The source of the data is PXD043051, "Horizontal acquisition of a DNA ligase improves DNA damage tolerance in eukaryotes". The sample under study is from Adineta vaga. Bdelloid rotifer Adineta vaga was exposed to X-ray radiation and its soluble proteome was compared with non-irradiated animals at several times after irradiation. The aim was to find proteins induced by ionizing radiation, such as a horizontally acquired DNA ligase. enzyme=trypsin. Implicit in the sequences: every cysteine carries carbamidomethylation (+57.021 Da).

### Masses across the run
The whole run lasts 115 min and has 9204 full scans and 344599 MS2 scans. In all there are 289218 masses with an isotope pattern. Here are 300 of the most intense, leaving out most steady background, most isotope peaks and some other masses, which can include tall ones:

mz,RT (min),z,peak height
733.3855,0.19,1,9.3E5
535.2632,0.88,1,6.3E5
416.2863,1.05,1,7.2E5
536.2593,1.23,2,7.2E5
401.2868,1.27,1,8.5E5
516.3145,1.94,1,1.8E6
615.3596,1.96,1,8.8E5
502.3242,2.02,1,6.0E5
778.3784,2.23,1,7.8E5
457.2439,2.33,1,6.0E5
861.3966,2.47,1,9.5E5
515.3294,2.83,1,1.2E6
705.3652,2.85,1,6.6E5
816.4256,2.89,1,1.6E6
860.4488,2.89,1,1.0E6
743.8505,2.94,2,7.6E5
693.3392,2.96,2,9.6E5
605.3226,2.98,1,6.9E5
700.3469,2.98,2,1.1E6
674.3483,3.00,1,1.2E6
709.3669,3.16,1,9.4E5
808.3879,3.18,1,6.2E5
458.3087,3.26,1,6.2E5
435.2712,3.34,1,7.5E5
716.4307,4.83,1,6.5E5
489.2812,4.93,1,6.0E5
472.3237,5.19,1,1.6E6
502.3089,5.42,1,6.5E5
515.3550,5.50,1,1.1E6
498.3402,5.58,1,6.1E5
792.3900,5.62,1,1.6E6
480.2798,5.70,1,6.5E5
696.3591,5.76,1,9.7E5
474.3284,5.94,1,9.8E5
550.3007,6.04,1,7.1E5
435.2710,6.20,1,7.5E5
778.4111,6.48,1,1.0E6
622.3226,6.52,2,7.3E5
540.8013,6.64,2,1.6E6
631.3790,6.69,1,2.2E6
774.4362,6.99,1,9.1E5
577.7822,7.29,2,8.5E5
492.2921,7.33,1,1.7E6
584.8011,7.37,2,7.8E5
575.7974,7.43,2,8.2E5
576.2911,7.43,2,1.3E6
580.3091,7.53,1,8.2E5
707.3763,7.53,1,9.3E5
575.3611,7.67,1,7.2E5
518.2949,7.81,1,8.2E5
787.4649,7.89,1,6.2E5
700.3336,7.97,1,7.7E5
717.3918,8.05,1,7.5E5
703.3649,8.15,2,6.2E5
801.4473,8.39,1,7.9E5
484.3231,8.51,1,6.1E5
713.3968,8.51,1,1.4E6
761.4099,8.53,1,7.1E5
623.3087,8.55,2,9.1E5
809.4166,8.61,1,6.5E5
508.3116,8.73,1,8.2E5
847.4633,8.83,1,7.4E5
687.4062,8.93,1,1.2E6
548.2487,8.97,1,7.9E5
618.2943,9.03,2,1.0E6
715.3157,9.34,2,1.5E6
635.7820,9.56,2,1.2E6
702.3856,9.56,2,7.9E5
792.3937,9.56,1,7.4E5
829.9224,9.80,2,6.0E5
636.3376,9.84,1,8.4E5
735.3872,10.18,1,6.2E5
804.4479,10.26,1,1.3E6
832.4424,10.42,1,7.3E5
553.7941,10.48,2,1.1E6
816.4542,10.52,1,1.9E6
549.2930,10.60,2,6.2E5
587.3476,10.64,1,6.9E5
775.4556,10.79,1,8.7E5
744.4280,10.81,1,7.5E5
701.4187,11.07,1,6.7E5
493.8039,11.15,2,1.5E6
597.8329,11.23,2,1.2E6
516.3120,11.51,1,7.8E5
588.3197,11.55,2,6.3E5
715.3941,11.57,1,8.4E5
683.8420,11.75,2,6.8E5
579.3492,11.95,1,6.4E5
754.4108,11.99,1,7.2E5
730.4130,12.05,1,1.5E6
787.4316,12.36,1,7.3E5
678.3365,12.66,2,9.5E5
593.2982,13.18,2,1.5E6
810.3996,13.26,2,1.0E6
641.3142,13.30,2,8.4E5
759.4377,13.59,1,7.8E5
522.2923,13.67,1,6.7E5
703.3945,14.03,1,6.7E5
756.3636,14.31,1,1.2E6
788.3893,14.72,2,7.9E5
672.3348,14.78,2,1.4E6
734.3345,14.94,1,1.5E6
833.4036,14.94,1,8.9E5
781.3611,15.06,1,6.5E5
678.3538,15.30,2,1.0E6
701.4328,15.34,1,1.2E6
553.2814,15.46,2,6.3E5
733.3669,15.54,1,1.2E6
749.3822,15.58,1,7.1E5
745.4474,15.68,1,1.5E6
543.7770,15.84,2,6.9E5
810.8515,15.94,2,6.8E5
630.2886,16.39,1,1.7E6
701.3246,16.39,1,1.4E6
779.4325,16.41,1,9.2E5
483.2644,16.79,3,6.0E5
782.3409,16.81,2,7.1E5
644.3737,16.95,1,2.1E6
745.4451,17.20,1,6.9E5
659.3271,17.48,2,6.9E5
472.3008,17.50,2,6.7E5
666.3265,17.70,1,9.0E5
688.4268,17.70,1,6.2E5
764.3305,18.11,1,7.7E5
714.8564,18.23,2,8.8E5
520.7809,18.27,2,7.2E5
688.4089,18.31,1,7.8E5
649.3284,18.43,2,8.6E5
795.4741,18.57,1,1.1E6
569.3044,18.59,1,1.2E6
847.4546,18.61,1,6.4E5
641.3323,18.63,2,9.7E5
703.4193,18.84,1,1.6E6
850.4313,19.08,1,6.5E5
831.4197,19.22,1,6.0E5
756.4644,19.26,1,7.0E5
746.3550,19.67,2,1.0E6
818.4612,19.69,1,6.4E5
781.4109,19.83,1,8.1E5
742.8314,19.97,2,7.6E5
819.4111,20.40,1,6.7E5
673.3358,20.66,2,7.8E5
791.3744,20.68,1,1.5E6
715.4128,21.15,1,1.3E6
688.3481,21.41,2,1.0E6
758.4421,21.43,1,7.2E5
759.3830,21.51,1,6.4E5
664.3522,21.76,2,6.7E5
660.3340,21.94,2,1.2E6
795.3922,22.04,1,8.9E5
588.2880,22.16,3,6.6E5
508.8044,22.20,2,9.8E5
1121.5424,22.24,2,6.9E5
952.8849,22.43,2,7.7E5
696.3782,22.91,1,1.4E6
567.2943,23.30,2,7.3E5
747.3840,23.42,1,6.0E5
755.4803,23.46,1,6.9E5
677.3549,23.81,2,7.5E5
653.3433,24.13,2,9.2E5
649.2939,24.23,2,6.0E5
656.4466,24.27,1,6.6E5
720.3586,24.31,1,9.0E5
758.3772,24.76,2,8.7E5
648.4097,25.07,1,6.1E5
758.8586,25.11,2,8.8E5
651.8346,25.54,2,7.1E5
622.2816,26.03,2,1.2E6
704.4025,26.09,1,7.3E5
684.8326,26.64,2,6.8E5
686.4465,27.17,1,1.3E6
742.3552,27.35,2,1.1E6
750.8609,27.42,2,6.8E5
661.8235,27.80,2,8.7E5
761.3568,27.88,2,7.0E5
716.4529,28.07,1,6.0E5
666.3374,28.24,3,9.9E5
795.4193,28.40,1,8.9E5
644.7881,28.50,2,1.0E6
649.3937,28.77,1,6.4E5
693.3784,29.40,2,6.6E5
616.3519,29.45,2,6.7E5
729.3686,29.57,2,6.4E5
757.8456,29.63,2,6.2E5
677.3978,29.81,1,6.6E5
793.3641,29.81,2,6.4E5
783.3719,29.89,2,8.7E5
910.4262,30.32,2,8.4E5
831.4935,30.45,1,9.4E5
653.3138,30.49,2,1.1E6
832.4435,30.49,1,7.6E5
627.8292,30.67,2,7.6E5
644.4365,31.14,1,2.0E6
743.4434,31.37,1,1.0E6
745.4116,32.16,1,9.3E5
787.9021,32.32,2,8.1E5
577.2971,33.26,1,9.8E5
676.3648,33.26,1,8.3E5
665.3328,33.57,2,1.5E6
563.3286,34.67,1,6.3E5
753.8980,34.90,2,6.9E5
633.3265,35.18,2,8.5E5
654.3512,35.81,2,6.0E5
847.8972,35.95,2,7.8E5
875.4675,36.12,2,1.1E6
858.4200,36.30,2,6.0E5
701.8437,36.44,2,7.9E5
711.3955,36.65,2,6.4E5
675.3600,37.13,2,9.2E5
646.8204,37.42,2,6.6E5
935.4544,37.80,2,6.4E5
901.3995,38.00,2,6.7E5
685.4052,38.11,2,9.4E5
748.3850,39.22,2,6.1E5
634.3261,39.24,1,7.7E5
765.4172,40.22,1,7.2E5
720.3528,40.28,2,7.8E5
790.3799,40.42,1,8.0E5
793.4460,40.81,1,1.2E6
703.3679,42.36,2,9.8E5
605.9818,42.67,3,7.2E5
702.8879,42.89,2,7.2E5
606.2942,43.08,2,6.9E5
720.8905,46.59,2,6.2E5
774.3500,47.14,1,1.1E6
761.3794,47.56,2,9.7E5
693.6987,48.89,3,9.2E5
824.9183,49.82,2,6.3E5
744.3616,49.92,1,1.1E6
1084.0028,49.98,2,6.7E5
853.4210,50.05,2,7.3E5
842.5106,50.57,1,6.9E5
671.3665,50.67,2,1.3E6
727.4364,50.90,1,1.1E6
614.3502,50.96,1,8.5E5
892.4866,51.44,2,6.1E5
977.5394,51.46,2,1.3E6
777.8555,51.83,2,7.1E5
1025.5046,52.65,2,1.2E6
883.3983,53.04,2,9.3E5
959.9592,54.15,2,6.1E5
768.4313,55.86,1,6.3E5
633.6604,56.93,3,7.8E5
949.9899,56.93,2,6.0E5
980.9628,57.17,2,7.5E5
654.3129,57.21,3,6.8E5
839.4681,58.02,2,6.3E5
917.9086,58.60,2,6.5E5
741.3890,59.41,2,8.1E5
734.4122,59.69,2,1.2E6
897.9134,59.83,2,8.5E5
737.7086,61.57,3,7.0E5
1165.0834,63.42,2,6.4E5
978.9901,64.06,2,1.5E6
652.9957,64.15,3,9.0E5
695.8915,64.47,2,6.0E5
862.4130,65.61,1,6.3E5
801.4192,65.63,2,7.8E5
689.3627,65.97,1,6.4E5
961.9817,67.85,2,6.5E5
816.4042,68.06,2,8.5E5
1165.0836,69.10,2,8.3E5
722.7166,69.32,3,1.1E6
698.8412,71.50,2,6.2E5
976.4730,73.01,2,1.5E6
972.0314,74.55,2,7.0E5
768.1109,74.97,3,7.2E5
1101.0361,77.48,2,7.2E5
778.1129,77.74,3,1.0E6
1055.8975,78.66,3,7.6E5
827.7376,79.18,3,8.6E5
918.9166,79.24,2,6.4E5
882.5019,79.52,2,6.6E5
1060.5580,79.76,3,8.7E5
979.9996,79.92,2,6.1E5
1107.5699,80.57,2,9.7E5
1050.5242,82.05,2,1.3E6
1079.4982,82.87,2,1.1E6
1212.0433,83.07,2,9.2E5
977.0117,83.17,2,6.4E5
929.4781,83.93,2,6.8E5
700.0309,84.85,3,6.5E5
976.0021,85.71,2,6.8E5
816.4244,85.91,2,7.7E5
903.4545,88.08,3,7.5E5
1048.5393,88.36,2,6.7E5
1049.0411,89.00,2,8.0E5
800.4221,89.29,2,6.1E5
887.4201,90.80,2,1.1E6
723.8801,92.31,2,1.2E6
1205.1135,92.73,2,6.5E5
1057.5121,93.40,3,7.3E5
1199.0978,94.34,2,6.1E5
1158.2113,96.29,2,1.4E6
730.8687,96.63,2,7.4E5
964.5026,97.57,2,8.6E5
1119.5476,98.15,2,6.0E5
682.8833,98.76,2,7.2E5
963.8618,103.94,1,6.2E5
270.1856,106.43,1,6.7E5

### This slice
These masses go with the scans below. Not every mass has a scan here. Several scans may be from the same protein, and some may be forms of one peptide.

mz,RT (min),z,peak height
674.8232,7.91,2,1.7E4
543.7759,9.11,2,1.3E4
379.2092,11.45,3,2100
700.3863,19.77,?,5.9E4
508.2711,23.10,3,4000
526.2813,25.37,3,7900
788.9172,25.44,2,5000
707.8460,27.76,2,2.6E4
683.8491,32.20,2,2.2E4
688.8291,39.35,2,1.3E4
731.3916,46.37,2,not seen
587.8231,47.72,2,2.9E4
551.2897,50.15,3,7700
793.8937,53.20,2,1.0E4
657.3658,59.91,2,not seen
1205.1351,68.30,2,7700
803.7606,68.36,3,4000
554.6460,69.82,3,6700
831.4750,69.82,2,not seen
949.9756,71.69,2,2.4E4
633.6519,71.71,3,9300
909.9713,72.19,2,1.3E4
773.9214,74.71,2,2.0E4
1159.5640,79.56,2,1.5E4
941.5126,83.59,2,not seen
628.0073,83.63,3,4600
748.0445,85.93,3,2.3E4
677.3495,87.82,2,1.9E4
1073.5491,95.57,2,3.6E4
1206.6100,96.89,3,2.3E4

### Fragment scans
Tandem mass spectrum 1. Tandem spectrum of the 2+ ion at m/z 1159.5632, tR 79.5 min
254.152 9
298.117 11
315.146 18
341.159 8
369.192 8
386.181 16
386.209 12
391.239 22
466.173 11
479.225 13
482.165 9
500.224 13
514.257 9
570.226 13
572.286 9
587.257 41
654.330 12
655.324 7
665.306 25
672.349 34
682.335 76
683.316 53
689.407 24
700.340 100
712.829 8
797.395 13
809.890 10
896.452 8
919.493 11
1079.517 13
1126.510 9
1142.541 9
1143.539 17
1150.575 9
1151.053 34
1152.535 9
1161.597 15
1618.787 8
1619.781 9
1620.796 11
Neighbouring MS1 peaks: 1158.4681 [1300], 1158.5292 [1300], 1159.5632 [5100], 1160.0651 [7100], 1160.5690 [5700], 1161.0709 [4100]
Annotated peaks: 391.239 y3+ | 689.407 y6+ | 919.493 y8+ | 1079.517 y9+ | 654.330 y11++ | 1618.787 y14+ | 809.890 y14++ | 315.146 b2+ | 386.181 b3+ | 500.224 b4+ | 587.257 b5+ | 700.340 b6+ | 797.395 b7+ | 896.452 b8+ | 1126.510 b10+ | 298.117 b2-NH3+ | 570.226 b5-NH3+ | 682.335 b6-H2O+ | 683.316 b6-NH3+ | 672.349 a6+ | 1150.575 precursor-H2O++ | 1151.053 precursor-NH3++ | 1619.781 y14+ 13C | 1620.796 y14+ 13C2
Proposed sequence: WQANSLPVDDLCTENAIMLK
Probability: 99%
Alternatives: none in contention

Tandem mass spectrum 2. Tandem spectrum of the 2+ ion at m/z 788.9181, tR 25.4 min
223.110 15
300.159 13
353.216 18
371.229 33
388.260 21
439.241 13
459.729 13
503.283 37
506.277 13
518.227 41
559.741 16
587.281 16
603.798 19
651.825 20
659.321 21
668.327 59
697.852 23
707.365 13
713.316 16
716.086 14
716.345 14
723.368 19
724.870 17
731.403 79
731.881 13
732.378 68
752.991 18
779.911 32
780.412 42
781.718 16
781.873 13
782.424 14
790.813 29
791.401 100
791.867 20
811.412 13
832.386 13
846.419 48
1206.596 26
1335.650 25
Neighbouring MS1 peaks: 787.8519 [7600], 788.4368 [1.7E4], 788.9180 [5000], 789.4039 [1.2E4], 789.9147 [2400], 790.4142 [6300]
Annotated peaks: 388.260 y3+ | 503.283 y4+ | 846.419 y7+ | 1206.596 y10+ | 603.798 y10++ | 1335.650 y11+ | 668.327 y11++ | 732.378 y12++ | 371.229 b3+ | 731.403 b6+ | 651.825 b11++ | 659.321 y11-H2O++ | 723.368 y12-H2O++ | 353.216 b3-H2O+ | 779.911 precursor-H2O++ | 780.412 precursor-NH3++
Proposed sequence: IKETMKDVEDLQK
Probability: 99%
Alternatives: none in contention

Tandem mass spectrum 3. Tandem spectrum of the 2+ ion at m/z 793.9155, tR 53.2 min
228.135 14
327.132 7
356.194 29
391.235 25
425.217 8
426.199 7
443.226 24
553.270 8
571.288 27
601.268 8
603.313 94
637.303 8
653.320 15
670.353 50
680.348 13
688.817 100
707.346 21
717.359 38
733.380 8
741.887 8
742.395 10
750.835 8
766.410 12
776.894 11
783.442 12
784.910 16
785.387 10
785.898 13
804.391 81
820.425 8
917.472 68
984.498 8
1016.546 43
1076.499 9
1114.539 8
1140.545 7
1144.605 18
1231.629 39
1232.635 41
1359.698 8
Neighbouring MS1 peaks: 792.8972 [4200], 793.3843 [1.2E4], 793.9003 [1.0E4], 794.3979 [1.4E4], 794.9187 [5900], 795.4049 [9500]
Annotated peaks: 391.235 y3+ | 603.313 y5+ | 717.359 y6+ | 804.391 y7+ | 917.472 y8+ | 1016.546 y9+ | 1144.605 y10+ | 1231.629 y11+ | 1359.698 y12+ | 680.348 y12++ | 228.135 b2+ | 356.194 b3+ | 443.226 b4+ | 571.288 b5+ | 670.353 b6+ | 783.442 b7+ | 425.217 b4-H2O+ | 426.199 b4-NH3+ | 553.270 b5-H2O+ | 653.320 b6-NH3+ | 766.410 b7-NH3+ | 784.910 precursor-H2O++ | 327.132 internal-NPD | 1232.635 y11+ 13C
Proposed sequence: NLQSQVLSNPDFPK
Probability: 99%
Alternatives: none in contention

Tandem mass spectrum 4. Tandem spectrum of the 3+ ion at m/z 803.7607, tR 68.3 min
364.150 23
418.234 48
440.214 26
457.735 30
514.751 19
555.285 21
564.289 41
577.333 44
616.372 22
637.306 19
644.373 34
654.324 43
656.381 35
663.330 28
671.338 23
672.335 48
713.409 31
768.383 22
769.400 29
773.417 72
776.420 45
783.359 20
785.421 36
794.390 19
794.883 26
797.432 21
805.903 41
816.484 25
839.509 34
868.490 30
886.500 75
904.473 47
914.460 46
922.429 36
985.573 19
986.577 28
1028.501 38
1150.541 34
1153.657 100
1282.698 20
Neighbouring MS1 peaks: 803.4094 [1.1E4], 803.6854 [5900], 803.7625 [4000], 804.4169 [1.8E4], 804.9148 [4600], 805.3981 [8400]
Annotated peaks: 644.373 y6+ | 773.417 y7+ | 886.500 y8+ | 985.573 y9+ | 1153.657 y11+ | 577.333 y11++ | 1282.698 y12+ | 672.335 b6+ | 785.421 b7+ | 914.460 b8+ | 1028.501 b9+ | 868.490 y8-H2O+ | 440.214 b4-NH3+ | 654.324 b6-H2O+ | 768.383 b7-NH3+
Proposed sequence: QQVTSQLENVEPAVIEAQQAVK
Probability: 90%
Alternatives: none in contention

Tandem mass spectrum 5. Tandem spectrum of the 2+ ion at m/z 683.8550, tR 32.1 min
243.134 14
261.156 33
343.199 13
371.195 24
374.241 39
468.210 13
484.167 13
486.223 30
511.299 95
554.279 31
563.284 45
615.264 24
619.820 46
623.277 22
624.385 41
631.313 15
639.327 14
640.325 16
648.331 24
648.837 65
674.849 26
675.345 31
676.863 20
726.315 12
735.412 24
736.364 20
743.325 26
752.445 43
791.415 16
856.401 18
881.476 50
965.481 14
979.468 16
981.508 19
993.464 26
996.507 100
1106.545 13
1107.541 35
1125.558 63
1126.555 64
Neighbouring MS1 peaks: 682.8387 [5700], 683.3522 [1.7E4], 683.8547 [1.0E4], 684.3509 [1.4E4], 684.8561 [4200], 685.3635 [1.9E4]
Annotated peaks: 261.156 y2+ | 374.241 y3+ | 511.299 y4+ | 624.385 y5+ | 752.445 y6+ | 881.476 y7+ | 996.507 y8+ | 1125.558 y9+ | 563.284 y9++ | 619.820 y10++ | 648.331 y11++ | 371.195 b4+ | 486.223 b5+ | 615.264 b6+ | 743.325 b7+ | 856.401 b8+ | 993.464 b9+ | 1106.545 b10+ | 735.412 y6-NH3+ | 979.468 y8-NH3+ | 1107.541 y9-H2O+ | 554.279 y9-H2O++ | 639.327 y11-H2O++ | 468.210 b5-H2O+ | 343.199 a4+ | 674.849 precursor-H2O++ | 675.345 precursor-NH3++ | 243.134 internal-LE | 1126.555 y9+ 13C
Proposed sequence: AGLEDEQLHLNK
Probability: 99%
Alternatives: none in contention

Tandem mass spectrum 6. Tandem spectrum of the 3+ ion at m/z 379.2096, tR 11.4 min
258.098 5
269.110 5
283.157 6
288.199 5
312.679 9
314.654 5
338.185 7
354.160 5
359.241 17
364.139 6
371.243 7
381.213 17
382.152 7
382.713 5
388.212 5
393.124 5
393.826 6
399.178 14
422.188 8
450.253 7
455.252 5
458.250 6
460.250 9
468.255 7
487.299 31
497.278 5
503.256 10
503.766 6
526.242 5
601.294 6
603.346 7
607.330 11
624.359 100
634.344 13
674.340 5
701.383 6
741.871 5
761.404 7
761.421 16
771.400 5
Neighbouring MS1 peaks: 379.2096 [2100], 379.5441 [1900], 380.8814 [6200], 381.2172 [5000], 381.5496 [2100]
Annotated peaks: 359.241 y3+ | 487.299 y4+ | 624.359 y5+ | 761.421 y6+ | 381.213 y6++ | 607.330 y5-NH3+ | 503.256 y8-NH3++ | 399.178 internal-NFH
Proposed sequence: INFHHQLAR
Probability: 90%
Alternatives: none in contention

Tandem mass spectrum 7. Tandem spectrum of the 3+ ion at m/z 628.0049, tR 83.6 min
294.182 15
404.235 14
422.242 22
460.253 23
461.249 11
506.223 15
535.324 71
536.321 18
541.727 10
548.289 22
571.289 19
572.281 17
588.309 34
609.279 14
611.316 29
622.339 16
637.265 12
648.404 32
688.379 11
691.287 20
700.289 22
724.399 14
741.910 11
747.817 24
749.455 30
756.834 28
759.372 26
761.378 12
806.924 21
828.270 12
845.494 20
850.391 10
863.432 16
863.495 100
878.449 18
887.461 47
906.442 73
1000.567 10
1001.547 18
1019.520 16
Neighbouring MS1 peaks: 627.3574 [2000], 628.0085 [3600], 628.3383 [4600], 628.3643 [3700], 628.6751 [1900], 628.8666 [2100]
Annotated peaks: 294.182 y2+ | 422.242 y3+ | 535.324 y4+ | 648.404 y5+ | 749.455 y6+ | 863.495 y7+ | 806.924 y13++ | 759.372 b7+ | 906.442 b8+ | 1019.520 b9+ | 845.494 y7-H2O+ | 878.449 a8+ | 622.339 precursor-NH3+++ | 506.223 internal-KDDF
Proposed sequence: GVIMKDDFINTIIQFK
Probability: 90%
Alternatives: none in contention

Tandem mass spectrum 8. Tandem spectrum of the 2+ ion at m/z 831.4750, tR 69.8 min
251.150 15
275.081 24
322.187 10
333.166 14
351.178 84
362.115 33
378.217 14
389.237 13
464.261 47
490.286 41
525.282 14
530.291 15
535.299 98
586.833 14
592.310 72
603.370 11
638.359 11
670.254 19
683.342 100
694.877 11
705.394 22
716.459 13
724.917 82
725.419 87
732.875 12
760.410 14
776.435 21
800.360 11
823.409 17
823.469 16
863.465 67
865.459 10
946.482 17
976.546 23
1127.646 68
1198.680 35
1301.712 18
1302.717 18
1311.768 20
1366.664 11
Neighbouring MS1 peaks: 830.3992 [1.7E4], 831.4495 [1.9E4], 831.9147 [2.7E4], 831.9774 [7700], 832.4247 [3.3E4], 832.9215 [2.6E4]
Annotated peaks: 389.237 y3+ | 490.286 y4+ | 603.370 y5+ | 716.459 y6+ | 1127.646 y9+ | 1198.680 y10+ | 1311.768 y11+ | 724.917 y12++ | 351.178 b3+ | 464.261 b4+ | 535.299 b5+ | 760.410 b7+ | 946.482 b8+ | 530.291 b9++ | 586.833 b10++ | 333.166 b3-H2O+ | 251.150 internal-HL | 322.187 internal-HLA | 525.282 internal-PQWL | 725.419 y12++ 13C
Proposed sequence: NVHLAPQWLITLEK
Probability: 99%
Alternatives: none in contention
Further peaks fit a co-eluting peptide: CNSPDLISALPNSFK/2 at m/z 831.91, with 275.081 b2+ | 362.115 b3+ | 592.310 y5+ | 705.394 y6+ | 776.435 y7+ | 800.360 b7+ | 863.465 y8+ | 976.546 y9+ | 1301.712 y12+

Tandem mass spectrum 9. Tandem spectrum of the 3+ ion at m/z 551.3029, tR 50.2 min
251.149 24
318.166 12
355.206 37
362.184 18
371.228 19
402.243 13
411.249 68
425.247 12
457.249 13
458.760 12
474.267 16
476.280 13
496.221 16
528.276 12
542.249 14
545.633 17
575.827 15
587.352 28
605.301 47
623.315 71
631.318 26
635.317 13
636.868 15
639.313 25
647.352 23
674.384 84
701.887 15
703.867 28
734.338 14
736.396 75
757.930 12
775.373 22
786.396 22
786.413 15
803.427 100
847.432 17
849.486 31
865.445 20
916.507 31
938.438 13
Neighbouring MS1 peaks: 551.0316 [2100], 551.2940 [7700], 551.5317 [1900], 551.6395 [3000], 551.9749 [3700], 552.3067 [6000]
Annotated peaks: 474.267 y4+ | 587.352 y5+ | 674.384 y6+ | 803.427 y7+ | 916.507 y8+ | 458.760 y8++ | 636.868 y11++ | 757.930 y13++ | 251.149 b2+ | 623.315 b5+ | 736.396 b6+ | 849.486 b7+ | 425.247 b7++ | 703.867 b12++ | 457.249 y4-NH3+ | 786.396 y7-NH3+ | 362.184 b3-H2O+ | 605.301 b5-H2O+ | 545.633 precursor-NH3+++ | 371.228 internal-LEK
Proposed sequence: HLEKDLLESLNNVK
Probability: 99%
Alternatives: none in contention

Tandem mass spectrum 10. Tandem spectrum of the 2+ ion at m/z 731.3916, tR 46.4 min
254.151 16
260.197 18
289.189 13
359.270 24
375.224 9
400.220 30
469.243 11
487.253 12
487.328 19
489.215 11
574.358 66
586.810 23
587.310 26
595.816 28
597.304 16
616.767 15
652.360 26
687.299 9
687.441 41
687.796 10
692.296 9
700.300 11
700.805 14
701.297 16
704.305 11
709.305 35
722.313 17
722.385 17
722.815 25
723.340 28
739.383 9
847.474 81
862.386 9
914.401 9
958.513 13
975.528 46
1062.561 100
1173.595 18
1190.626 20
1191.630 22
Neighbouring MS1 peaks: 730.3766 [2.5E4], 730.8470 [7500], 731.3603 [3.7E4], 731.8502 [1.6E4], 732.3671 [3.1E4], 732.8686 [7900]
Annotated peaks: 260.197 y2+ | 359.270 y3+ | 487.328 y4+ | 574.358 y5+ | 687.441 y6+ | 847.474 y7+ | 975.528 y8+ | 1062.561 y9+ | 1190.626 y10+ | 595.816 y10++ | 652.360 y11++ | 400.220 b4+ | 487.253 b5+ | 958.513 y8-NH3+ | 1173.595 y10-NH3+ | 586.810 y10-H2O++ | 587.310 y10-NH3++ | 254.151 b3-H2O+ | 469.243 b5-H2O+ | 597.304 b6-H2O+ | 722.385 precursor-H2O++ | 489.215 internal-SQCL | 1191.630 y10+ 13C
Proposed sequence: ASLQSQCLSQVLK
Probability: 99%
Alternatives: none in contention

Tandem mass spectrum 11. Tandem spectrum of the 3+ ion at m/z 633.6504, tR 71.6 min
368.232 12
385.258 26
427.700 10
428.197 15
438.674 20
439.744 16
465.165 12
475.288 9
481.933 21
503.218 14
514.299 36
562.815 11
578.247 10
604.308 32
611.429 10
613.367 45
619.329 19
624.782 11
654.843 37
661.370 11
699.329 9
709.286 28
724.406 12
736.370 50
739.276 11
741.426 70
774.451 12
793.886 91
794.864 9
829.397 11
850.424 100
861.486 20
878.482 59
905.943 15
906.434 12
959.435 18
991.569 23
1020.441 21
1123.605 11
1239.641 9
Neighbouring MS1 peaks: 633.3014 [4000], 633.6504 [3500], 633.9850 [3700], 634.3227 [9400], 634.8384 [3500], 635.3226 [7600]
Annotated peaks: 385.258 y3+ | 514.299 y4+ | 613.367 y5+ | 741.426 y6+ | 878.482 y7+ | 439.744 y7++ | 991.569 y8+ | 619.329 y10++ | 654.843 y11++ | 736.370 y12++ | 793.886 y13++ | 850.424 y14++ | 368.232 y3-NH3+ | 724.406 y6-NH3+ | 905.943 y15-NH3++ | 465.165 internal-DYAD
Proposed sequence: AQLDYADMLHQVEPLR
Probability: 99%
Alternatives: none in contention

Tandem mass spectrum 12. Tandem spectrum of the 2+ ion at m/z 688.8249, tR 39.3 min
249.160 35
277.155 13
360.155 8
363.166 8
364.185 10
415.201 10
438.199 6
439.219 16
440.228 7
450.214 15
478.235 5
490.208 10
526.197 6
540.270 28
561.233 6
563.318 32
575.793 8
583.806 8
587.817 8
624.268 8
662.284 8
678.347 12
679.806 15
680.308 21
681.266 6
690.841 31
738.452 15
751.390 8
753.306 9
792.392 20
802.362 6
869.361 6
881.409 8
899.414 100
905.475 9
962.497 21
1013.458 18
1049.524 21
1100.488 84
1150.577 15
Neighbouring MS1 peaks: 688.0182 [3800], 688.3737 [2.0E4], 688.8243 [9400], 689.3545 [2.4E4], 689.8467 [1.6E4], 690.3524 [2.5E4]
Annotated peaks: 439.219 y3+ | 540.270 y4+ | 802.362 y6+ | 899.414 y7+ | 450.214 y7++ | 1013.458 y8+ | 1100.488 y9+ | 277.155 b2+ | 364.185 b3+ | 478.235 b4+ | 881.409 y7-H2O+ | 249.160 a2+ | 680.308 precursor-NH3++ | 360.155 internal-PDF | 624.268 internal-PDFTY | 753.306 internal-PDFTYE
Proposed sequence: YISNPDFTYEK
Probability: 99%
Alternatives: none in contention

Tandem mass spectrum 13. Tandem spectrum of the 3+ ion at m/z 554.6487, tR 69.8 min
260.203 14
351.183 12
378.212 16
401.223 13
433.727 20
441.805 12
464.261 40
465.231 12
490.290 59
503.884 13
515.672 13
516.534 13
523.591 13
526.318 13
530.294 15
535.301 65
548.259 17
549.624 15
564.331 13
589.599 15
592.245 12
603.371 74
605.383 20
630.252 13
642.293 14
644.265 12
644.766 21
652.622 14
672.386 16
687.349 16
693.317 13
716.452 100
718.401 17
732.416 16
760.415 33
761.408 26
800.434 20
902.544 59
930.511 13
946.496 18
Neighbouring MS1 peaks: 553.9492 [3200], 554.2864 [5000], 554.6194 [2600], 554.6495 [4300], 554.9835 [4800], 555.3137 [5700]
The same neutral mass as scan 8, in a different charge state and at about the same time. Shared peaks include that scan's b4+, b5+, b7+, b8+, b9++, y4+, y5+ and y6+.
Annotated peaks: 490.290 y4+ | 603.371 y5+ | 716.452 y6+ | 902.544 y7+ | 564.331 y9++ | 351.183 b3+ | 464.261 b4+ | 535.301 b5+ | 760.415 b7+ | 946.496 b8+ | 530.294 b9++ | 465.231 b8-NH3++ | 732.416 a7+
Proposed sequence: NVHLAPQWLITLEK
Probability: 99%
Alternatives: none in contention

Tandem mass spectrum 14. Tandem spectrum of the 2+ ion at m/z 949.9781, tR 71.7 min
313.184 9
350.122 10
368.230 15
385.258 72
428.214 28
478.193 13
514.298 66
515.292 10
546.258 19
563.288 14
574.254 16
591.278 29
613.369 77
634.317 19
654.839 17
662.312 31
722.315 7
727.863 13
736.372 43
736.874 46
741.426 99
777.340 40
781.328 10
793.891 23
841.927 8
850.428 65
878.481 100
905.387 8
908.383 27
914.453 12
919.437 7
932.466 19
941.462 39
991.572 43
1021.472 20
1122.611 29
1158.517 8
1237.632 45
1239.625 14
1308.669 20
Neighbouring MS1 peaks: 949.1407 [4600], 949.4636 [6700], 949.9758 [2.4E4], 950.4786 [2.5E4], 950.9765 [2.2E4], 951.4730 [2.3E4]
The same neutral mass as scan 11, at another charge and at about the same time. Shared peaks include that scan's y5+, y6+, y7+, y8+, y11++, y12++, y13++ and y14++.
Annotated peaks: 385.258 y3+ | 514.298 y4+ | 613.369 y5+ | 741.426 y6+ | 878.481 y7+ | 991.572 y8+ | 1122.611 y9+ | 1237.632 y10+ | 1308.669 y11+ | 654.839 y11++ | 736.372 y12++ | 793.891 y13++ | 850.428 y14++ | 914.453 y15++ | 313.184 b3+ | 428.214 b4+ | 591.278 b5+ | 662.312 b6+ | 777.340 b7+ | 908.383 b8+ | 1021.472 b9+ | 1158.517 b10+ | 368.230 y3-NH3+ | 727.863 y12-NH3++ | 841.927 y14-NH3++ | 574.254 b5-NH3+ | 634.317 a6+ | 941.462 precursor-NH3++ | 736.874 y12++ 13C
Proposed sequence: AQLDYADMLHQVEPLR
Probability: 99%
Alternatives: none in contention

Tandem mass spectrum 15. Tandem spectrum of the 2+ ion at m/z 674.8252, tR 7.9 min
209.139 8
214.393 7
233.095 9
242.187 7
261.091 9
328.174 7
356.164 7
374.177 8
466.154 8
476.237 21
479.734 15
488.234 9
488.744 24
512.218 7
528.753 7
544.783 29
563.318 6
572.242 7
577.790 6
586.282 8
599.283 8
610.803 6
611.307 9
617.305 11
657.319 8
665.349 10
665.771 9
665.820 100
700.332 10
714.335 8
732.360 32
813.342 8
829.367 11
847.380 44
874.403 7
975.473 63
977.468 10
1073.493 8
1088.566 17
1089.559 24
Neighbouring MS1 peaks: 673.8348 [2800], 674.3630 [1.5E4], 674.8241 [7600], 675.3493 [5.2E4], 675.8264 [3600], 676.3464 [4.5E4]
Annotated peaks: 476.237 y4+ | 732.360 y6+ | 847.380 y7+ | 975.473 y8+ | 488.234 y8++ | 1088.566 y9+ | 544.783 y9++ | 261.091 b2+ | 374.177 b3+ | 617.305 b5+ | 1073.493 b9+ | 586.282 y5-H2O+ | 714.335 y6-H2O+ | 829.367 y7-H2O+ | 479.734 y8-NH3++ | 356.164 b3-H2O+ | 599.283 b5-H2O+ | 233.095 a2+ | 665.820 precursor-H2O++ | 242.187 internal-IK
Proposed sequence: EMIKDQQEAEK
Probability: 99%
Alternatives: none in contention

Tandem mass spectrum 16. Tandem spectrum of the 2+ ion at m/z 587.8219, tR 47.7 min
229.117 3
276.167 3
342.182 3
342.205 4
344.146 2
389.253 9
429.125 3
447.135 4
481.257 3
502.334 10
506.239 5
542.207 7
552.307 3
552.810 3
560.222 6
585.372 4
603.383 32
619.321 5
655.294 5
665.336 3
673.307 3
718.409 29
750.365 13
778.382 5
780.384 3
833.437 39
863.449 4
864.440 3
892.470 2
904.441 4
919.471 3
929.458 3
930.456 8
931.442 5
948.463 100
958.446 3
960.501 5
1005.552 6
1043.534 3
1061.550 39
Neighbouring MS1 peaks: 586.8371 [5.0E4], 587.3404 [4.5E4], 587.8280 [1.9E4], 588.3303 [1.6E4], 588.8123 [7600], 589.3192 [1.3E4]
Annotated peaks: 276.167 y2+ | 389.253 y3+ | 502.334 y4+ | 603.383 y5+ | 718.409 y6+ | 833.437 y7+ | 948.463 y8+ | 1061.550 y9+ | 342.205 b3+ | 673.307 b6+ | 585.372 y5-H2O+ | 930.456 y8-H2O+ | 931.442 y8-NH3+ | 1043.534 y9-H2O+ | 655.294 b6-H2O+ | 229.117 internal-LD | 344.146 internal-LDD | 447.135 internal-DDDT
Proposed sequence: ILDDDTIITR
Probability: 99%
Alternatives: none in contention

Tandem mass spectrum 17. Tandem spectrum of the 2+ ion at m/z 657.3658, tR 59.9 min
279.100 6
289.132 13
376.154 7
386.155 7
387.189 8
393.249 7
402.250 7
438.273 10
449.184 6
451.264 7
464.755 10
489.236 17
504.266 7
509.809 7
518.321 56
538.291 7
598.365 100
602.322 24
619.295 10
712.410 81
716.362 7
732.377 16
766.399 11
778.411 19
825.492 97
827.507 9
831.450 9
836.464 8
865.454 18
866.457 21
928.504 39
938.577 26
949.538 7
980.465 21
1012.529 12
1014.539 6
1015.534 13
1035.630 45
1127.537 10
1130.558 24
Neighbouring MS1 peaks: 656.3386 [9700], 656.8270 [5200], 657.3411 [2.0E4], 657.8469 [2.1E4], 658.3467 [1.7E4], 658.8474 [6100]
Annotated peaks: 402.250 y3+ | 598.365 y5+ | 712.410 y6+ | 825.492 y7+ | 938.577 y8+ | 1035.630 y9+ | 518.321 y9++ | 279.100 b2+ | 376.154 b3+ | 489.236 b4+ | 602.322 b5+ | 716.362 b6+ | 509.809 y9-NH3++ | 438.273 internal-PILN
Proposed sequence: YDPILNPVLNR
Probability: 99%
Alternatives: none in contention
Further peaks fit a co-eluting peptide: WFDSPTEIYR/2 at m/z 657.31, with 449.184 b3+ | 451.264 y3+ | 778.411 y6+ | 980.465 y8+ | 1127.537 y9+

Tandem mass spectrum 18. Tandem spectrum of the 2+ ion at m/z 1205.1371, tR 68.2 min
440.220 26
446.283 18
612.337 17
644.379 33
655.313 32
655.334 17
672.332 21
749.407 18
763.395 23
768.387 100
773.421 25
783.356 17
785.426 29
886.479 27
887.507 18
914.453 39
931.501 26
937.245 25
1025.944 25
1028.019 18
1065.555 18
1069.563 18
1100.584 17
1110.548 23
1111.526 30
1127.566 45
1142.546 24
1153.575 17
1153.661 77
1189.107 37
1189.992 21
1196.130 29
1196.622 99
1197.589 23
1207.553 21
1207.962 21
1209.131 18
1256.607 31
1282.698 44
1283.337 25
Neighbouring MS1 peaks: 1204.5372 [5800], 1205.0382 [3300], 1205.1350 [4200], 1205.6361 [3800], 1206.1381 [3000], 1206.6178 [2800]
The same neutral mass as scan 4, in a different charge state and at about the same time. Shared peaks include that scan's b6+, b7+, b8+, y6+, y7+, y11+ and y12+.
Annotated peaks: 644.379 y6+ | 773.421 y7+ | 1153.661 y11+ | 1282.698 y12+ | 672.332 b6+ | 785.426 b7+ | 914.453 b8+ | 1127.566 b10+ | 1256.607 b11+ | 440.220 b4-NH3+ | 655.313 b6-NH3+ | 768.387 b7-NH3+ | 1110.548 b10-NH3+ | 1196.130 precursor-H2O++ | 1196.622 precursor-NH3++
Proposed sequence: QQVTSQLENVEPAVIEAQQAVK
Probability: 90%
Alternatives: none in contention

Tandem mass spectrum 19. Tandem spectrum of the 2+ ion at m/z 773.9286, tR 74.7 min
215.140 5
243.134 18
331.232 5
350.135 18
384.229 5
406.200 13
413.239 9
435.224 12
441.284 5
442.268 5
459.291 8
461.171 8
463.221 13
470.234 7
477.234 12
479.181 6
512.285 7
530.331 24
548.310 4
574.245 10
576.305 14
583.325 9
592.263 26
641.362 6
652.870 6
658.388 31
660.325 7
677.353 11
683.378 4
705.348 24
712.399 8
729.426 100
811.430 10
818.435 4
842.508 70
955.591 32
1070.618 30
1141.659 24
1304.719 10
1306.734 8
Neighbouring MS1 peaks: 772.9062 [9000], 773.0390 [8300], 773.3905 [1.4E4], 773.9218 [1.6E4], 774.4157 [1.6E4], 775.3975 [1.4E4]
Annotated peaks: 331.232 y3+ | 459.291 y4+ | 530.331 y5+ | 658.388 y6+ | 729.426 y7+ | 842.508 y8+ | 955.591 y9+ | 1070.618 y10+ | 1141.659 y11+ | 1304.719 y12+ | 652.870 y12++ | 243.134 b2+ | 406.200 b3+ | 477.234 b4+ | 592.263 b5+ | 705.348 b6+ | 818.435 b7+ | 441.284 y4-H2O+ | 442.268 y4-NH3+ | 641.362 y6-NH3+ | 712.399 y7-NH3+ | 413.239 y8-NH3++ | 574.245 b5-H2O+ | 215.140 a2+ | 677.353 a6+ | 350.135 internal-YAD | 463.221 internal-YADL | 479.181 internal-EYAD
Proposed sequence: LEYADLIAQAQAIK
Probability: 99%
Alternatives: none in contention

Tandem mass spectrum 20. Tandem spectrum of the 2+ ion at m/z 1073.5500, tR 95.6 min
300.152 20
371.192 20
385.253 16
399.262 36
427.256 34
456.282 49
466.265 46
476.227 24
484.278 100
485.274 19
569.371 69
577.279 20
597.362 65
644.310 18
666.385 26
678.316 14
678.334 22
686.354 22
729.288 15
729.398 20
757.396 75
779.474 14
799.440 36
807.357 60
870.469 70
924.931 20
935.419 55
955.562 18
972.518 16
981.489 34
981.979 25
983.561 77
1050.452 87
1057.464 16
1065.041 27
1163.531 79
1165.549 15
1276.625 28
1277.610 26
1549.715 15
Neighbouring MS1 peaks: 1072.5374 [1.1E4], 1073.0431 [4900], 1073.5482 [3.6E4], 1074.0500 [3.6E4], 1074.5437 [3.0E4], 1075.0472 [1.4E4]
Annotated peaks: 678.316 y5+ | 807.357 y6+ | 935.419 y7+ | 1050.452 y8+ | 1163.531 y9+ | 1276.625 y10+ | 1549.715 y12+ | 924.931 y15++ | 981.489 y16++ | 427.256 b4+ | 484.278 b5+ | 597.362 b6+ | 757.396 b7+ | 870.469 b8+ | 983.561 b9+ | 686.354 y11-H2O++ | 466.265 b5-H2O+ | 399.262 a4+ | 456.282 a5+ | 569.371 a6+ | 729.398 a7+ | 1065.041 precursor-NH3++ | 371.192 internal-ALEG
Proposed sequence: LALEGICLLLDQET(+27.99)TDWK
Probability: 45%
Alternatives: LALEGICLLLDQETT(+27.99)DWK, probability 45%
These differ only in where the modification sits.

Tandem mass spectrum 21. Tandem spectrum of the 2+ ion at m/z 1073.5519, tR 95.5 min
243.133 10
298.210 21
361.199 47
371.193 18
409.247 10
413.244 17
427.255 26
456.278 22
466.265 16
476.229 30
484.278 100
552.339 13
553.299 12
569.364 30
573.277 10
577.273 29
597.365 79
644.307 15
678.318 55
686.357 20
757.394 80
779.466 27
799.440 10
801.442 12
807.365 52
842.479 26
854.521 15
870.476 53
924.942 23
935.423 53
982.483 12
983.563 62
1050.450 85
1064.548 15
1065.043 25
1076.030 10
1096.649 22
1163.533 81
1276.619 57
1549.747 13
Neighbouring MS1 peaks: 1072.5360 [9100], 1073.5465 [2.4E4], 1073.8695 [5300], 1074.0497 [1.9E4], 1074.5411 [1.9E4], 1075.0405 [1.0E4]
Annotated peaks: 577.273 y4+ | 678.318 y5+ | 807.365 y6+ | 935.423 y7+ | 1050.450 y8+ | 1163.533 y9+ | 1276.619 y10+ | 1549.747 y12+ | 924.942 y15++ | 298.210 b3+ | 427.255 b4+ | 484.278 b5+ | 597.365 b6+ | 757.394 b7+ | 870.476 b8+ | 983.563 b9+ | 1096.649 b10+ | 686.357 y11-H2O++ | 409.247 b4-H2O+ | 466.265 b5-H2O+ | 1064.548 precursor-H2O++ | 1065.043 precursor-NH3++ | 243.133 internal-LE | 371.193 internal-ALEG | 413.244 internal-LEGI
Proposed sequence: LALEGICLLLDQETT(+27.99)DWK
Probability: 80%
Alternatives: LALEGICLLLDQET(+27.99)TDWK, probability 10%
These differ only in where the modification sits.

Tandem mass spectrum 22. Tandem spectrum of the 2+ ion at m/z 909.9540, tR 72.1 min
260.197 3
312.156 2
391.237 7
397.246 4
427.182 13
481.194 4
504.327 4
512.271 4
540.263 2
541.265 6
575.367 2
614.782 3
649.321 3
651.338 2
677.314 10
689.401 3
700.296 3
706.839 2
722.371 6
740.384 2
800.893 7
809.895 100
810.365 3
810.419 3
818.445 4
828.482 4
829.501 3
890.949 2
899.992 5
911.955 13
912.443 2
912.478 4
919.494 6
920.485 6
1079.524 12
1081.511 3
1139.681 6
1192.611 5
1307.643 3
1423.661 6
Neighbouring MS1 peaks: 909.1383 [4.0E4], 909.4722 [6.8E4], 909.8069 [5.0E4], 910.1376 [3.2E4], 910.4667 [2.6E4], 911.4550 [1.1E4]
Compared with scan 1, the neutral mass is about 499.22 Da lighter. Recurring here: that scan's y3+, y6+, y8+, y9+ and y14++.
Annotated peaks: 260.197 y2+ | 391.237 y3+ | 504.327 y4+ | 689.401 y6+ | 818.445 y7+ | 919.494 y8+ | 1079.524 y9+ | 540.263 y9++ | 1192.611 y10+ | 1307.643 y11+ | 809.895 y14++ | 397.246 b4+ | 512.271 b5+ | 740.384 b7+ | 800.893 y14-H2O++ | 722.371 b7-H2O+ | 312.156 internal-PVD | 427.182 internal-PVDD | 700.296 internal-PVDDLC
Proposed sequence: SLPVDDLCTENAIMLK
Probability: 99%
Alternatives: none in contention

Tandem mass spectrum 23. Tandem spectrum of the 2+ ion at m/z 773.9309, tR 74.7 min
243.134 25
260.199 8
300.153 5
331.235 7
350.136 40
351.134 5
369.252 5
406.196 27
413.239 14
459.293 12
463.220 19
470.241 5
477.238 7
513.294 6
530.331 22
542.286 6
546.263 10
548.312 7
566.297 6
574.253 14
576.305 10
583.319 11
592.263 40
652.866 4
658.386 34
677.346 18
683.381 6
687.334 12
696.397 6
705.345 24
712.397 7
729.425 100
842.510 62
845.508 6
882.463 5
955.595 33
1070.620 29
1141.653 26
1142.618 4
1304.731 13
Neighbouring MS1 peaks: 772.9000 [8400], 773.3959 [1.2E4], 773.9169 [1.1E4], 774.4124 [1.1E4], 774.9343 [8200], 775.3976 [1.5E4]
The same precursor as scan 19 and at about the same time. The peaks in common include scan 19's y6+, y7+, y8+, y9+, y10+, y11+, y12+ and y12++.
Annotated peaks: 260.199 y2+ | 331.235 y3+ | 459.293 y4+ | 530.331 y5+ | 658.386 y6+ | 729.425 y7+ | 842.510 y8+ | 955.595 y9+ | 1070.620 y10+ | 1141.653 y11+ | 1304.731 y12+ | 652.866 y12++ | 243.134 b2+ | 406.196 b3+ | 477.238 b4+ | 592.263 b5+ | 705.345 b6+ | 712.397 y7-NH3+ | 574.253 b5-H2O+ | 687.334 b6-H2O+ | 300.153 internal-ADL | 350.136 internal-YAD | 413.239 internal-ADLI | 463.220 internal-YADL
Proposed sequence: LEYADLIAQAQAIK
Probability: 99%
Alternatives: none in contention

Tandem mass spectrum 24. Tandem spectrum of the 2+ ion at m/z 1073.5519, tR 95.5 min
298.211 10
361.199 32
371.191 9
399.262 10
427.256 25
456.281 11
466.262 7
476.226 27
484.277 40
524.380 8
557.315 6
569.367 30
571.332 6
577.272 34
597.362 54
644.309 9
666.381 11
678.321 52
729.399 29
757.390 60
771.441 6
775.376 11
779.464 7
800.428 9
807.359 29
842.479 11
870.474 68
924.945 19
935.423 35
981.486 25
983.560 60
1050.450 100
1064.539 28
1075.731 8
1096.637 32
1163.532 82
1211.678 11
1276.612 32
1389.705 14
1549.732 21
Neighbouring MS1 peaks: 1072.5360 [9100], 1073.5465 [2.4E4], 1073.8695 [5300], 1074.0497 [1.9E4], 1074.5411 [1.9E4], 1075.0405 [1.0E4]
Annotated peaks: 577.272 y4+ | 678.321 y5+ | 807.359 y6+ | 935.423 y7+ | 1050.450 y8+ | 1163.532 y9+ | 1276.612 y10+ | 1389.705 y11+ | 1549.732 y12+ | 775.376 y12++ | 924.945 y15++ | 981.486 y16++ | 298.211 b3+ | 427.256 b4+ | 484.277 b5+ | 597.362 b6+ | 757.390 b7+ | 870.474 b8+ | 983.560 b9+ | 1096.637 b10+ | 1211.678 b11+ | 466.262 b5-H2O+ | 399.262 a4+ | 456.281 a5+ | 569.367 a6+ | 729.399 a7+ | 1064.539 precursor-H2O++
Proposed sequence: LALEGICLLLDQETT(+27.99)DWK
Probability: 70%
Alternatives: LALEGICLLLDQET(+27.99)TDWK, probability 10%
These differ only in where the modification sits.

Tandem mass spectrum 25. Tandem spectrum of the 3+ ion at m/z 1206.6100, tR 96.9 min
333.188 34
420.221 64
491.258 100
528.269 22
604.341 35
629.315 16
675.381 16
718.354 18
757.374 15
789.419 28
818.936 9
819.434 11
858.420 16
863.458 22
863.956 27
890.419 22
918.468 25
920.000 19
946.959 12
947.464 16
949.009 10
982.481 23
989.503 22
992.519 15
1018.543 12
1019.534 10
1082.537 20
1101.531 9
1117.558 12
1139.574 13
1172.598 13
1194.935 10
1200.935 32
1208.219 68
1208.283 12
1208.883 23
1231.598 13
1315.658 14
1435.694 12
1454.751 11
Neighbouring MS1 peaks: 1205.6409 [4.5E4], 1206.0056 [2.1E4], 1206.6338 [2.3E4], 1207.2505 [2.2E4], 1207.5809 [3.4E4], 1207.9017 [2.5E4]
Annotated peaks: 333.188 y3+ | 420.221 y4+ | 491.258 y5+ | 604.341 y6+ | 675.381 y7+ | 789.419 y8+ | 918.468 y9+ | 989.503 y10+ | 1117.558 y11+ | 1231.598 y12+ | 1435.694 y14+ | 718.354 y14++ | 890.419 y18++ | 946.959 y19++ | 982.481 y20++ | 1082.537 y22++ | 528.269 b5+ | 629.315 b6+ | 757.374 b7+ | 858.420 b8+ | 1454.751 b13+ | 1200.935 precursor-NH3+++ | 947.464 y19++ 13C
Proposed sequence: VEDLATQTNQQLISIAIGSAEGFNQAENAIASSAR
Probability: 99%
Alternatives: none in contention

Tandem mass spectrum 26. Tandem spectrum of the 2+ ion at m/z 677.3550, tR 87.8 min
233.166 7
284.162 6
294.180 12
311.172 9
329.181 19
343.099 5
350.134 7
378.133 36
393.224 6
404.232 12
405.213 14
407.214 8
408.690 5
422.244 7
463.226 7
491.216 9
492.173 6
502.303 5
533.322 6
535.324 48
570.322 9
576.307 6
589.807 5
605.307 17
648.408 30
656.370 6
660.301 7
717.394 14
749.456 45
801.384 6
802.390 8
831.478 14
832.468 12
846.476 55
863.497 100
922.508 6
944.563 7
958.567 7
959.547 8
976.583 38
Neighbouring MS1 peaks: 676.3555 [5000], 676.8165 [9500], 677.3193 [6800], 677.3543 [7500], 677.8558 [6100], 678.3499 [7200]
Relative to scan 7, the neutral mass is about 528.30 Da lighter. Shared peaks include scan 7's y2+, y3+, y4+, y5+, y6+ and y7+. Shifted by that mass: that scan's b9+ to 491.216 (b4+ here).
Annotated peaks: 294.180 y2+ | 422.244 y3+ | 535.324 y4+ | 648.408 y5+ | 749.456 y6+ | 863.497 y7+ | 976.583 y8+ | 378.133 b3+ | 491.216 b4+ | 404.232 y3-H2O+ | 405.213 y3-NH3+ | 846.476 y7-NH3+ | 958.567 y8-H2O+ | 959.547 y8-NH3+ | 801.384 b7-H2O+ | 350.134 a3+ | 311.172 internal-INT-H2O | 329.181 internal-INT | 502.303 internal-IIQF
Proposed sequence: DDFINTIIQFK
Probability: 99%
Alternatives: none in contention
Further peaks fit a co-eluting peptide: FMEILIPDAFR/2 at m/z 676.36, with 393.224 y3+ | 605.307 y5+ | 831.478 y7+ | 944.563 y8+

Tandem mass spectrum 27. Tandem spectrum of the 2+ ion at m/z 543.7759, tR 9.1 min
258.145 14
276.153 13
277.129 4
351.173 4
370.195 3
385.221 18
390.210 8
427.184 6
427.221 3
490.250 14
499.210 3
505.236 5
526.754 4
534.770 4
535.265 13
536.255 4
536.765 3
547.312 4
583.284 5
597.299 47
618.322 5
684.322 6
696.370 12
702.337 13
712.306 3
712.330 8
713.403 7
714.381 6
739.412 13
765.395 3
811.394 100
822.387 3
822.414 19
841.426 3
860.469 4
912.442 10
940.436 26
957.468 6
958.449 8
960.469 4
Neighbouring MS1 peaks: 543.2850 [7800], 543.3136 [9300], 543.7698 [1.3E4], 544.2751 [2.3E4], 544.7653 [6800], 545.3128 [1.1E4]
Annotated peaks: 276.153 y2+ | 490.250 y4+ | 702.337 y6+ | 385.221 b3+ | 597.299 b5+ | 696.370 b6+ | 811.394 b7+ | 940.436 b8+ | 258.145 y2-H2O+ | 684.322 y6-H2O+ | 912.442 a8+ | 534.770 precursor-H2O++ | 535.265 precursor-NH3++ | 427.184 internal-PDVD
Proposed sequence: VERPDVDEK
Probability: 99%
Alternatives: none in contention

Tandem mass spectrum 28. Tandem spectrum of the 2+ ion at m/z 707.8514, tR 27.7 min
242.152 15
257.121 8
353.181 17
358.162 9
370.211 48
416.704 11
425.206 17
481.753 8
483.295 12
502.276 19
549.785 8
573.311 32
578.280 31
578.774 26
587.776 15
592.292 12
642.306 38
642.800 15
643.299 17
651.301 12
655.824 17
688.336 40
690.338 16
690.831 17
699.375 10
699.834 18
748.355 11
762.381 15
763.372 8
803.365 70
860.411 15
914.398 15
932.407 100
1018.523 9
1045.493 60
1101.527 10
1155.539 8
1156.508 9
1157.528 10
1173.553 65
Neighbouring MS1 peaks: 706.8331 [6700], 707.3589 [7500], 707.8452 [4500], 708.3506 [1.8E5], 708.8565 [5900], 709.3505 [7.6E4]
Annotated peaks: 502.276 y4+ | 573.311 y5+ | 688.336 y6+ | 803.365 y7+ | 932.407 y8+ | 1045.493 y9+ | 1173.553 y10+ | 651.301 y11++ | 242.152 b2+ | 370.211 b3+ | 483.295 b4+ | 914.398 y8-H2O+ | 1155.539 y10-H2O+ | 1156.508 y10-NH3+ | 578.280 y10-H2O++ | 578.774 y10-NH3++ | 642.306 y11-H2O++ | 642.800 y11-NH3++ | 353.181 b3-NH3+ | 358.162 internal-LED | 643.299 y11-NH3++ 13C
Proposed sequence: LQQLEDDANVNR
Probability: 99%
Alternatives: none in contention

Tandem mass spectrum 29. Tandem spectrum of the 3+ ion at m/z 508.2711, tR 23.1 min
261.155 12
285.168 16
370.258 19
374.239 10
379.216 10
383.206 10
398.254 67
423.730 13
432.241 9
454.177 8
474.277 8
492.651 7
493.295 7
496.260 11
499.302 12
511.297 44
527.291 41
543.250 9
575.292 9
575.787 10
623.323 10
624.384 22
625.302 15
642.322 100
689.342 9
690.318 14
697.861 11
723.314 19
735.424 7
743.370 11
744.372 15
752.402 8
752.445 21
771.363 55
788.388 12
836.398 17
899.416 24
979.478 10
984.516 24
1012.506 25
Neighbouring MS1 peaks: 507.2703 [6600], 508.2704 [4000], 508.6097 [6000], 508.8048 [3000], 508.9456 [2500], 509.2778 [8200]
Relative to scan 5, this peptide measures about 156.10 Da heavier. The peaks in common include that scan's y2+, y3+, y4+, y5+ and y6+. Moved by the same mass: that scan's b4+ to 527.291 (b5+ here), b5+ to 642.322 (b6+ here), b6+ to 771.363 (b7+ here), b7+ to 899.416 (b8+ here), b8+ to 1012.506 (b9+ here).
Annotated peaks: 261.155 y2+ | 374.239 y3+ | 511.297 y4+ | 624.384 y5+ | 752.445 y6+ | 285.168 b3+ | 398.254 b4+ | 527.291 b5+ | 642.322 b6+ | 771.363 b7+ | 899.416 b8+ | 1012.506 b9+ | 575.292 b10++ | 735.424 y6-NH3+ | 432.241 y7-H2O++ | 979.478 y8-NH3+ | 625.302 b6-NH3+ | 623.323 b11-NH3++ | 370.258 a4+ | 499.302 a5+ | 743.370 a7+ | 984.516 a9+
Proposed sequence: RAGLEDEQLHLNK
Probability: 99%
Alternatives: none in contention

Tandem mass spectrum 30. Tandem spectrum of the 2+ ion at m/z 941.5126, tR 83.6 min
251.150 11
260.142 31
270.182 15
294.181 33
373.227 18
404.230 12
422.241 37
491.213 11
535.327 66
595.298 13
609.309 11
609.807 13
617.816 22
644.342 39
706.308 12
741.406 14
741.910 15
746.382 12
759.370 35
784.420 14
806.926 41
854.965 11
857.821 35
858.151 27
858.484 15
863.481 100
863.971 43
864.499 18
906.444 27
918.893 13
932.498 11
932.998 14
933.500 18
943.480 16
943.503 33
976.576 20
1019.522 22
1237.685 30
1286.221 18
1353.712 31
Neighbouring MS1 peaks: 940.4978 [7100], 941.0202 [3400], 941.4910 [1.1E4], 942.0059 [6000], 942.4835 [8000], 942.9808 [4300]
The same neutral mass as scan 7, in a different charge state and at about the same time. Recurring here: that scan's b7+, b8+, b9+, y2+, y3+, y4+ and y13++.
Annotated peaks: 294.181 y2+ | 422.241 y3+ | 535.327 y4+ | 976.576 y8+ | 1353.712 y11+ | 741.406 y12++ | 806.926 y13++ | 270.182 b3+ | 644.342 b6+ | 759.370 b7+ | 906.444 b8+ | 1019.522 b9+ | 617.816 b11++ | 404.230 y3-H2O+ | 854.965 y14-NH3++ | 932.498 precursor-H2O++ | 932.998 precursor-NH3++ | 260.142 internal-MK | 373.227 internal-IMK | 491.213 internal-DDFI | 741.910 y12++ 13C | 933.500 precursor-NH3++ 13C
Proposed sequence: GVIMKDDFINTIIQFK
Probability: 99%
Alternatives: none in contention

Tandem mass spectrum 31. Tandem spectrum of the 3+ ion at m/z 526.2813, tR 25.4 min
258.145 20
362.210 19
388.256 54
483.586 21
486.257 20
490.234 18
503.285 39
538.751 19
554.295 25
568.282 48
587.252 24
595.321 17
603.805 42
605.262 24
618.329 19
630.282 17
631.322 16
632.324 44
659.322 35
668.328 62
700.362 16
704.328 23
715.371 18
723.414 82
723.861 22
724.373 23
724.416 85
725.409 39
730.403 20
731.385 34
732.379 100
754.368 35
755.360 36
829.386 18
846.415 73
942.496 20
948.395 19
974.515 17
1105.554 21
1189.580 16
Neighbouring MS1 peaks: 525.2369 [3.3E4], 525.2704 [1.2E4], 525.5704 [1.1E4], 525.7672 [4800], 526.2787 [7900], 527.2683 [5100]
Same neutral mass as scan 2, at another charge and at about the same time. The peaks in common include scan 2's y3+, y4+, y7+, y10++, y11++ and y12++.
Annotated peaks: 388.256 y3+ | 503.285 y4+ | 632.324 y5+ | 731.385 y6+ | 846.415 y7+ | 974.515 y8+ | 1105.554 y9+ | 603.805 y10++ | 668.328 y11++ | 732.379 y12++ | 1189.580 b10+ | 258.145 y2-NH3+ | 486.257 y4-NH3+ | 829.386 y7-NH3+ | 659.322 y11-H2O++ | 723.861 y12-NH3++ | 490.234 internal-KETM
Proposed sequence: IKETMKDVEDLQK
Probability: 99%
Alternatives: none in contention

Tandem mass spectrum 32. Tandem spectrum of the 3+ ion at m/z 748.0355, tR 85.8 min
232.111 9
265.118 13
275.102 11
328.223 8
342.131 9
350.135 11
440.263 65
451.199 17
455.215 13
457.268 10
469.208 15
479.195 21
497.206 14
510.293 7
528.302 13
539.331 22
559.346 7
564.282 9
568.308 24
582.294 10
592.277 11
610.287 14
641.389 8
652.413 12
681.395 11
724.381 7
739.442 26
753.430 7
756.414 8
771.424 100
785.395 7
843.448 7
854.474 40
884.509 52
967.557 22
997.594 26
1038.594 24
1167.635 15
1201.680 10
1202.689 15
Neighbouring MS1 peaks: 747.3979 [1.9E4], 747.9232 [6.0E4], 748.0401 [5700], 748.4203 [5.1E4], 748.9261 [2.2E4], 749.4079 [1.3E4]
Annotated peaks: 681.395 y6+ | 785.395 y14++ | 232.111 a2+
Proposed sequence: CVLNWMGDWSLQALHQVGK
Probability: 60%
Alternatives: none in contention

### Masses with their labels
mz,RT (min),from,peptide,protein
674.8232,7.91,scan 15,EMIKDQQEAEK,"Dynein heavy chain, cytoplasmic (A0A814RNX3)"
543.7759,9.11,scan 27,VERPDVDEK,"Dynein heavy chain, cytoplasmic (A0A814RNX3)"
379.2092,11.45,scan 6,INFHHQLAR,"Dynein heavy chain, cytoplasmic (A0A814RNX3)"
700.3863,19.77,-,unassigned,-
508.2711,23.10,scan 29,RAGLEDEQLHLNK,"Dynein heavy chain, cytoplasmic (A0A814RNX3)"
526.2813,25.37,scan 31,IKETMKDVEDLQK,"Dynein heavy chain, cytoplasmic (A0A814RNX3)"
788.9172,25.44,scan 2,IKETMKDVEDLQK,"Dynein heavy chain, cytoplasmic (A0A814RNX3)"
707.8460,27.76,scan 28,LQQLEDDANVNR,"Dynein heavy chain, cytoplasmic (A0A814RNX3)"
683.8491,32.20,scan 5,AGLEDEQLHLNK,"Dynein heavy chain, cytoplasmic (A0A814RNX3)"
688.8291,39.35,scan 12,YISNPDFTYEK,"Dynein heavy chain, cytoplasmic (A0A814RNX3)"
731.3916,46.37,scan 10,ASLQSQCLSQVLK,"Dynein heavy chain, cytoplasmic (A0A814RNX3)"
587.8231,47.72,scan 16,ILDDDTIITR,"Dynein heavy chain, cytoplasmic (A0A814RNX3)"
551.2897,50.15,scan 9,HLEKDLLESLNNVK,"Dynein heavy chain, cytoplasmic (A0A814RNX3)"
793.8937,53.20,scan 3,NLQSQVLSNPDFPK,"Dynein heavy chain, cytoplasmic (A0A814RNX3)"
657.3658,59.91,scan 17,YDPILNPVLNR,"Dynein heavy chain, cytoplasmic (A0A814RNX3)"
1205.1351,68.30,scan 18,QQVTSQLENVEPAVIEAQQAVK,"Dynein heavy chain, cytoplasmic (A0A814RNX3)"
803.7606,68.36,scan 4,QQVTSQLENVEPAVIEAQQAVK,"Dynein heavy chain, cytoplasmic (A0A814RNX3)"
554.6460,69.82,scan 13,NVHLAPQWLITLEK,"Dynein heavy chain, cytoplasmic (A0A814RNX3)"
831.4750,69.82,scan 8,NVHLAPQWLITLEK,"Dynein heavy chain, cytoplasmic (A0A814RNX3)"
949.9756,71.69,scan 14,AQLDYADMLHQVEPLR,"Dynein heavy chain, cytoplasmic (A0A814RNX3)"
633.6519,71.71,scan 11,AQLDYADMLHQVEPLR,"Dynein heavy chain, cytoplasmic (A0A814RNX3)"
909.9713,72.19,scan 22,SLPVDDLCTENAIMLK,"Dynein heavy chain, cytoplasmic (A0A814RNX3)"
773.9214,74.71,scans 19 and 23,LEYADLIAQAQAIK,"Dynein heavy chain, cytoplasmic (A0A814RNX3)"
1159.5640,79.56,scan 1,WQANSLPVDDLCTENAIMLK,"Dynein heavy chain, cytoplasmic (A0A814RNX3)"
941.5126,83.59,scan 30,GVIMKDDFINTIIQFK,"Dynein heavy chain, cytoplasmic (A0A814RNX3)"
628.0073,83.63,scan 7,GVIMKDDFINTIIQFK,"Dynein heavy chain, cytoplasmic (A0A814RNX3)"
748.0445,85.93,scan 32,CVLNWMGDWSLQALHQVGK (uncertain),"Dynein heavy chain, cytoplasmic (A0A814RNX3), if the peptide is right"
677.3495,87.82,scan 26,DDFINTIIQFK,"Dynein heavy chain, cytoplasmic (A0A814RNX3)"
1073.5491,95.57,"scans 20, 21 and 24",LALEGICLLLDQETT(+27.99)DWK (site uncertain),"Dynein heavy chain, cytoplasmic (A0A814RNX3)"
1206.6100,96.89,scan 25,VEDLATQTNQQLISIAIGSAEGFNQAENAIASSAR,"Dynein heavy chain, cytoplasmic (A0A814RNX3)"

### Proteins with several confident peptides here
- Scans 1, 2, 3, 4, 5, 6, 7, 8, 9, 10, 11, 12, 13, 14, 15, 16, 17, 18, 19, 20, 21, 22, 23, 25, 26, 27, 28, 29, 30 and 31: 23 peptides of Dynein heavy chain, cytoplasmic (EDS130_LOCUS21755, A0A814RNX3, Adineta ricciae). These scans cover residues 3205-3217, 3222-3234, 3256-3266, 3290-3311, 3333-3350, 3354-3369, 3385-3395, 3412-3427, 3430-3441, 3463-3476, 3555-3563, 3576-3595, 3655-3665, 3720-3741, 3758-3771, 3774-3783, 3961-3974, 4070-4104 and 4113-4126 of its 4684 residues. Scans 24 and 32 may belong here too.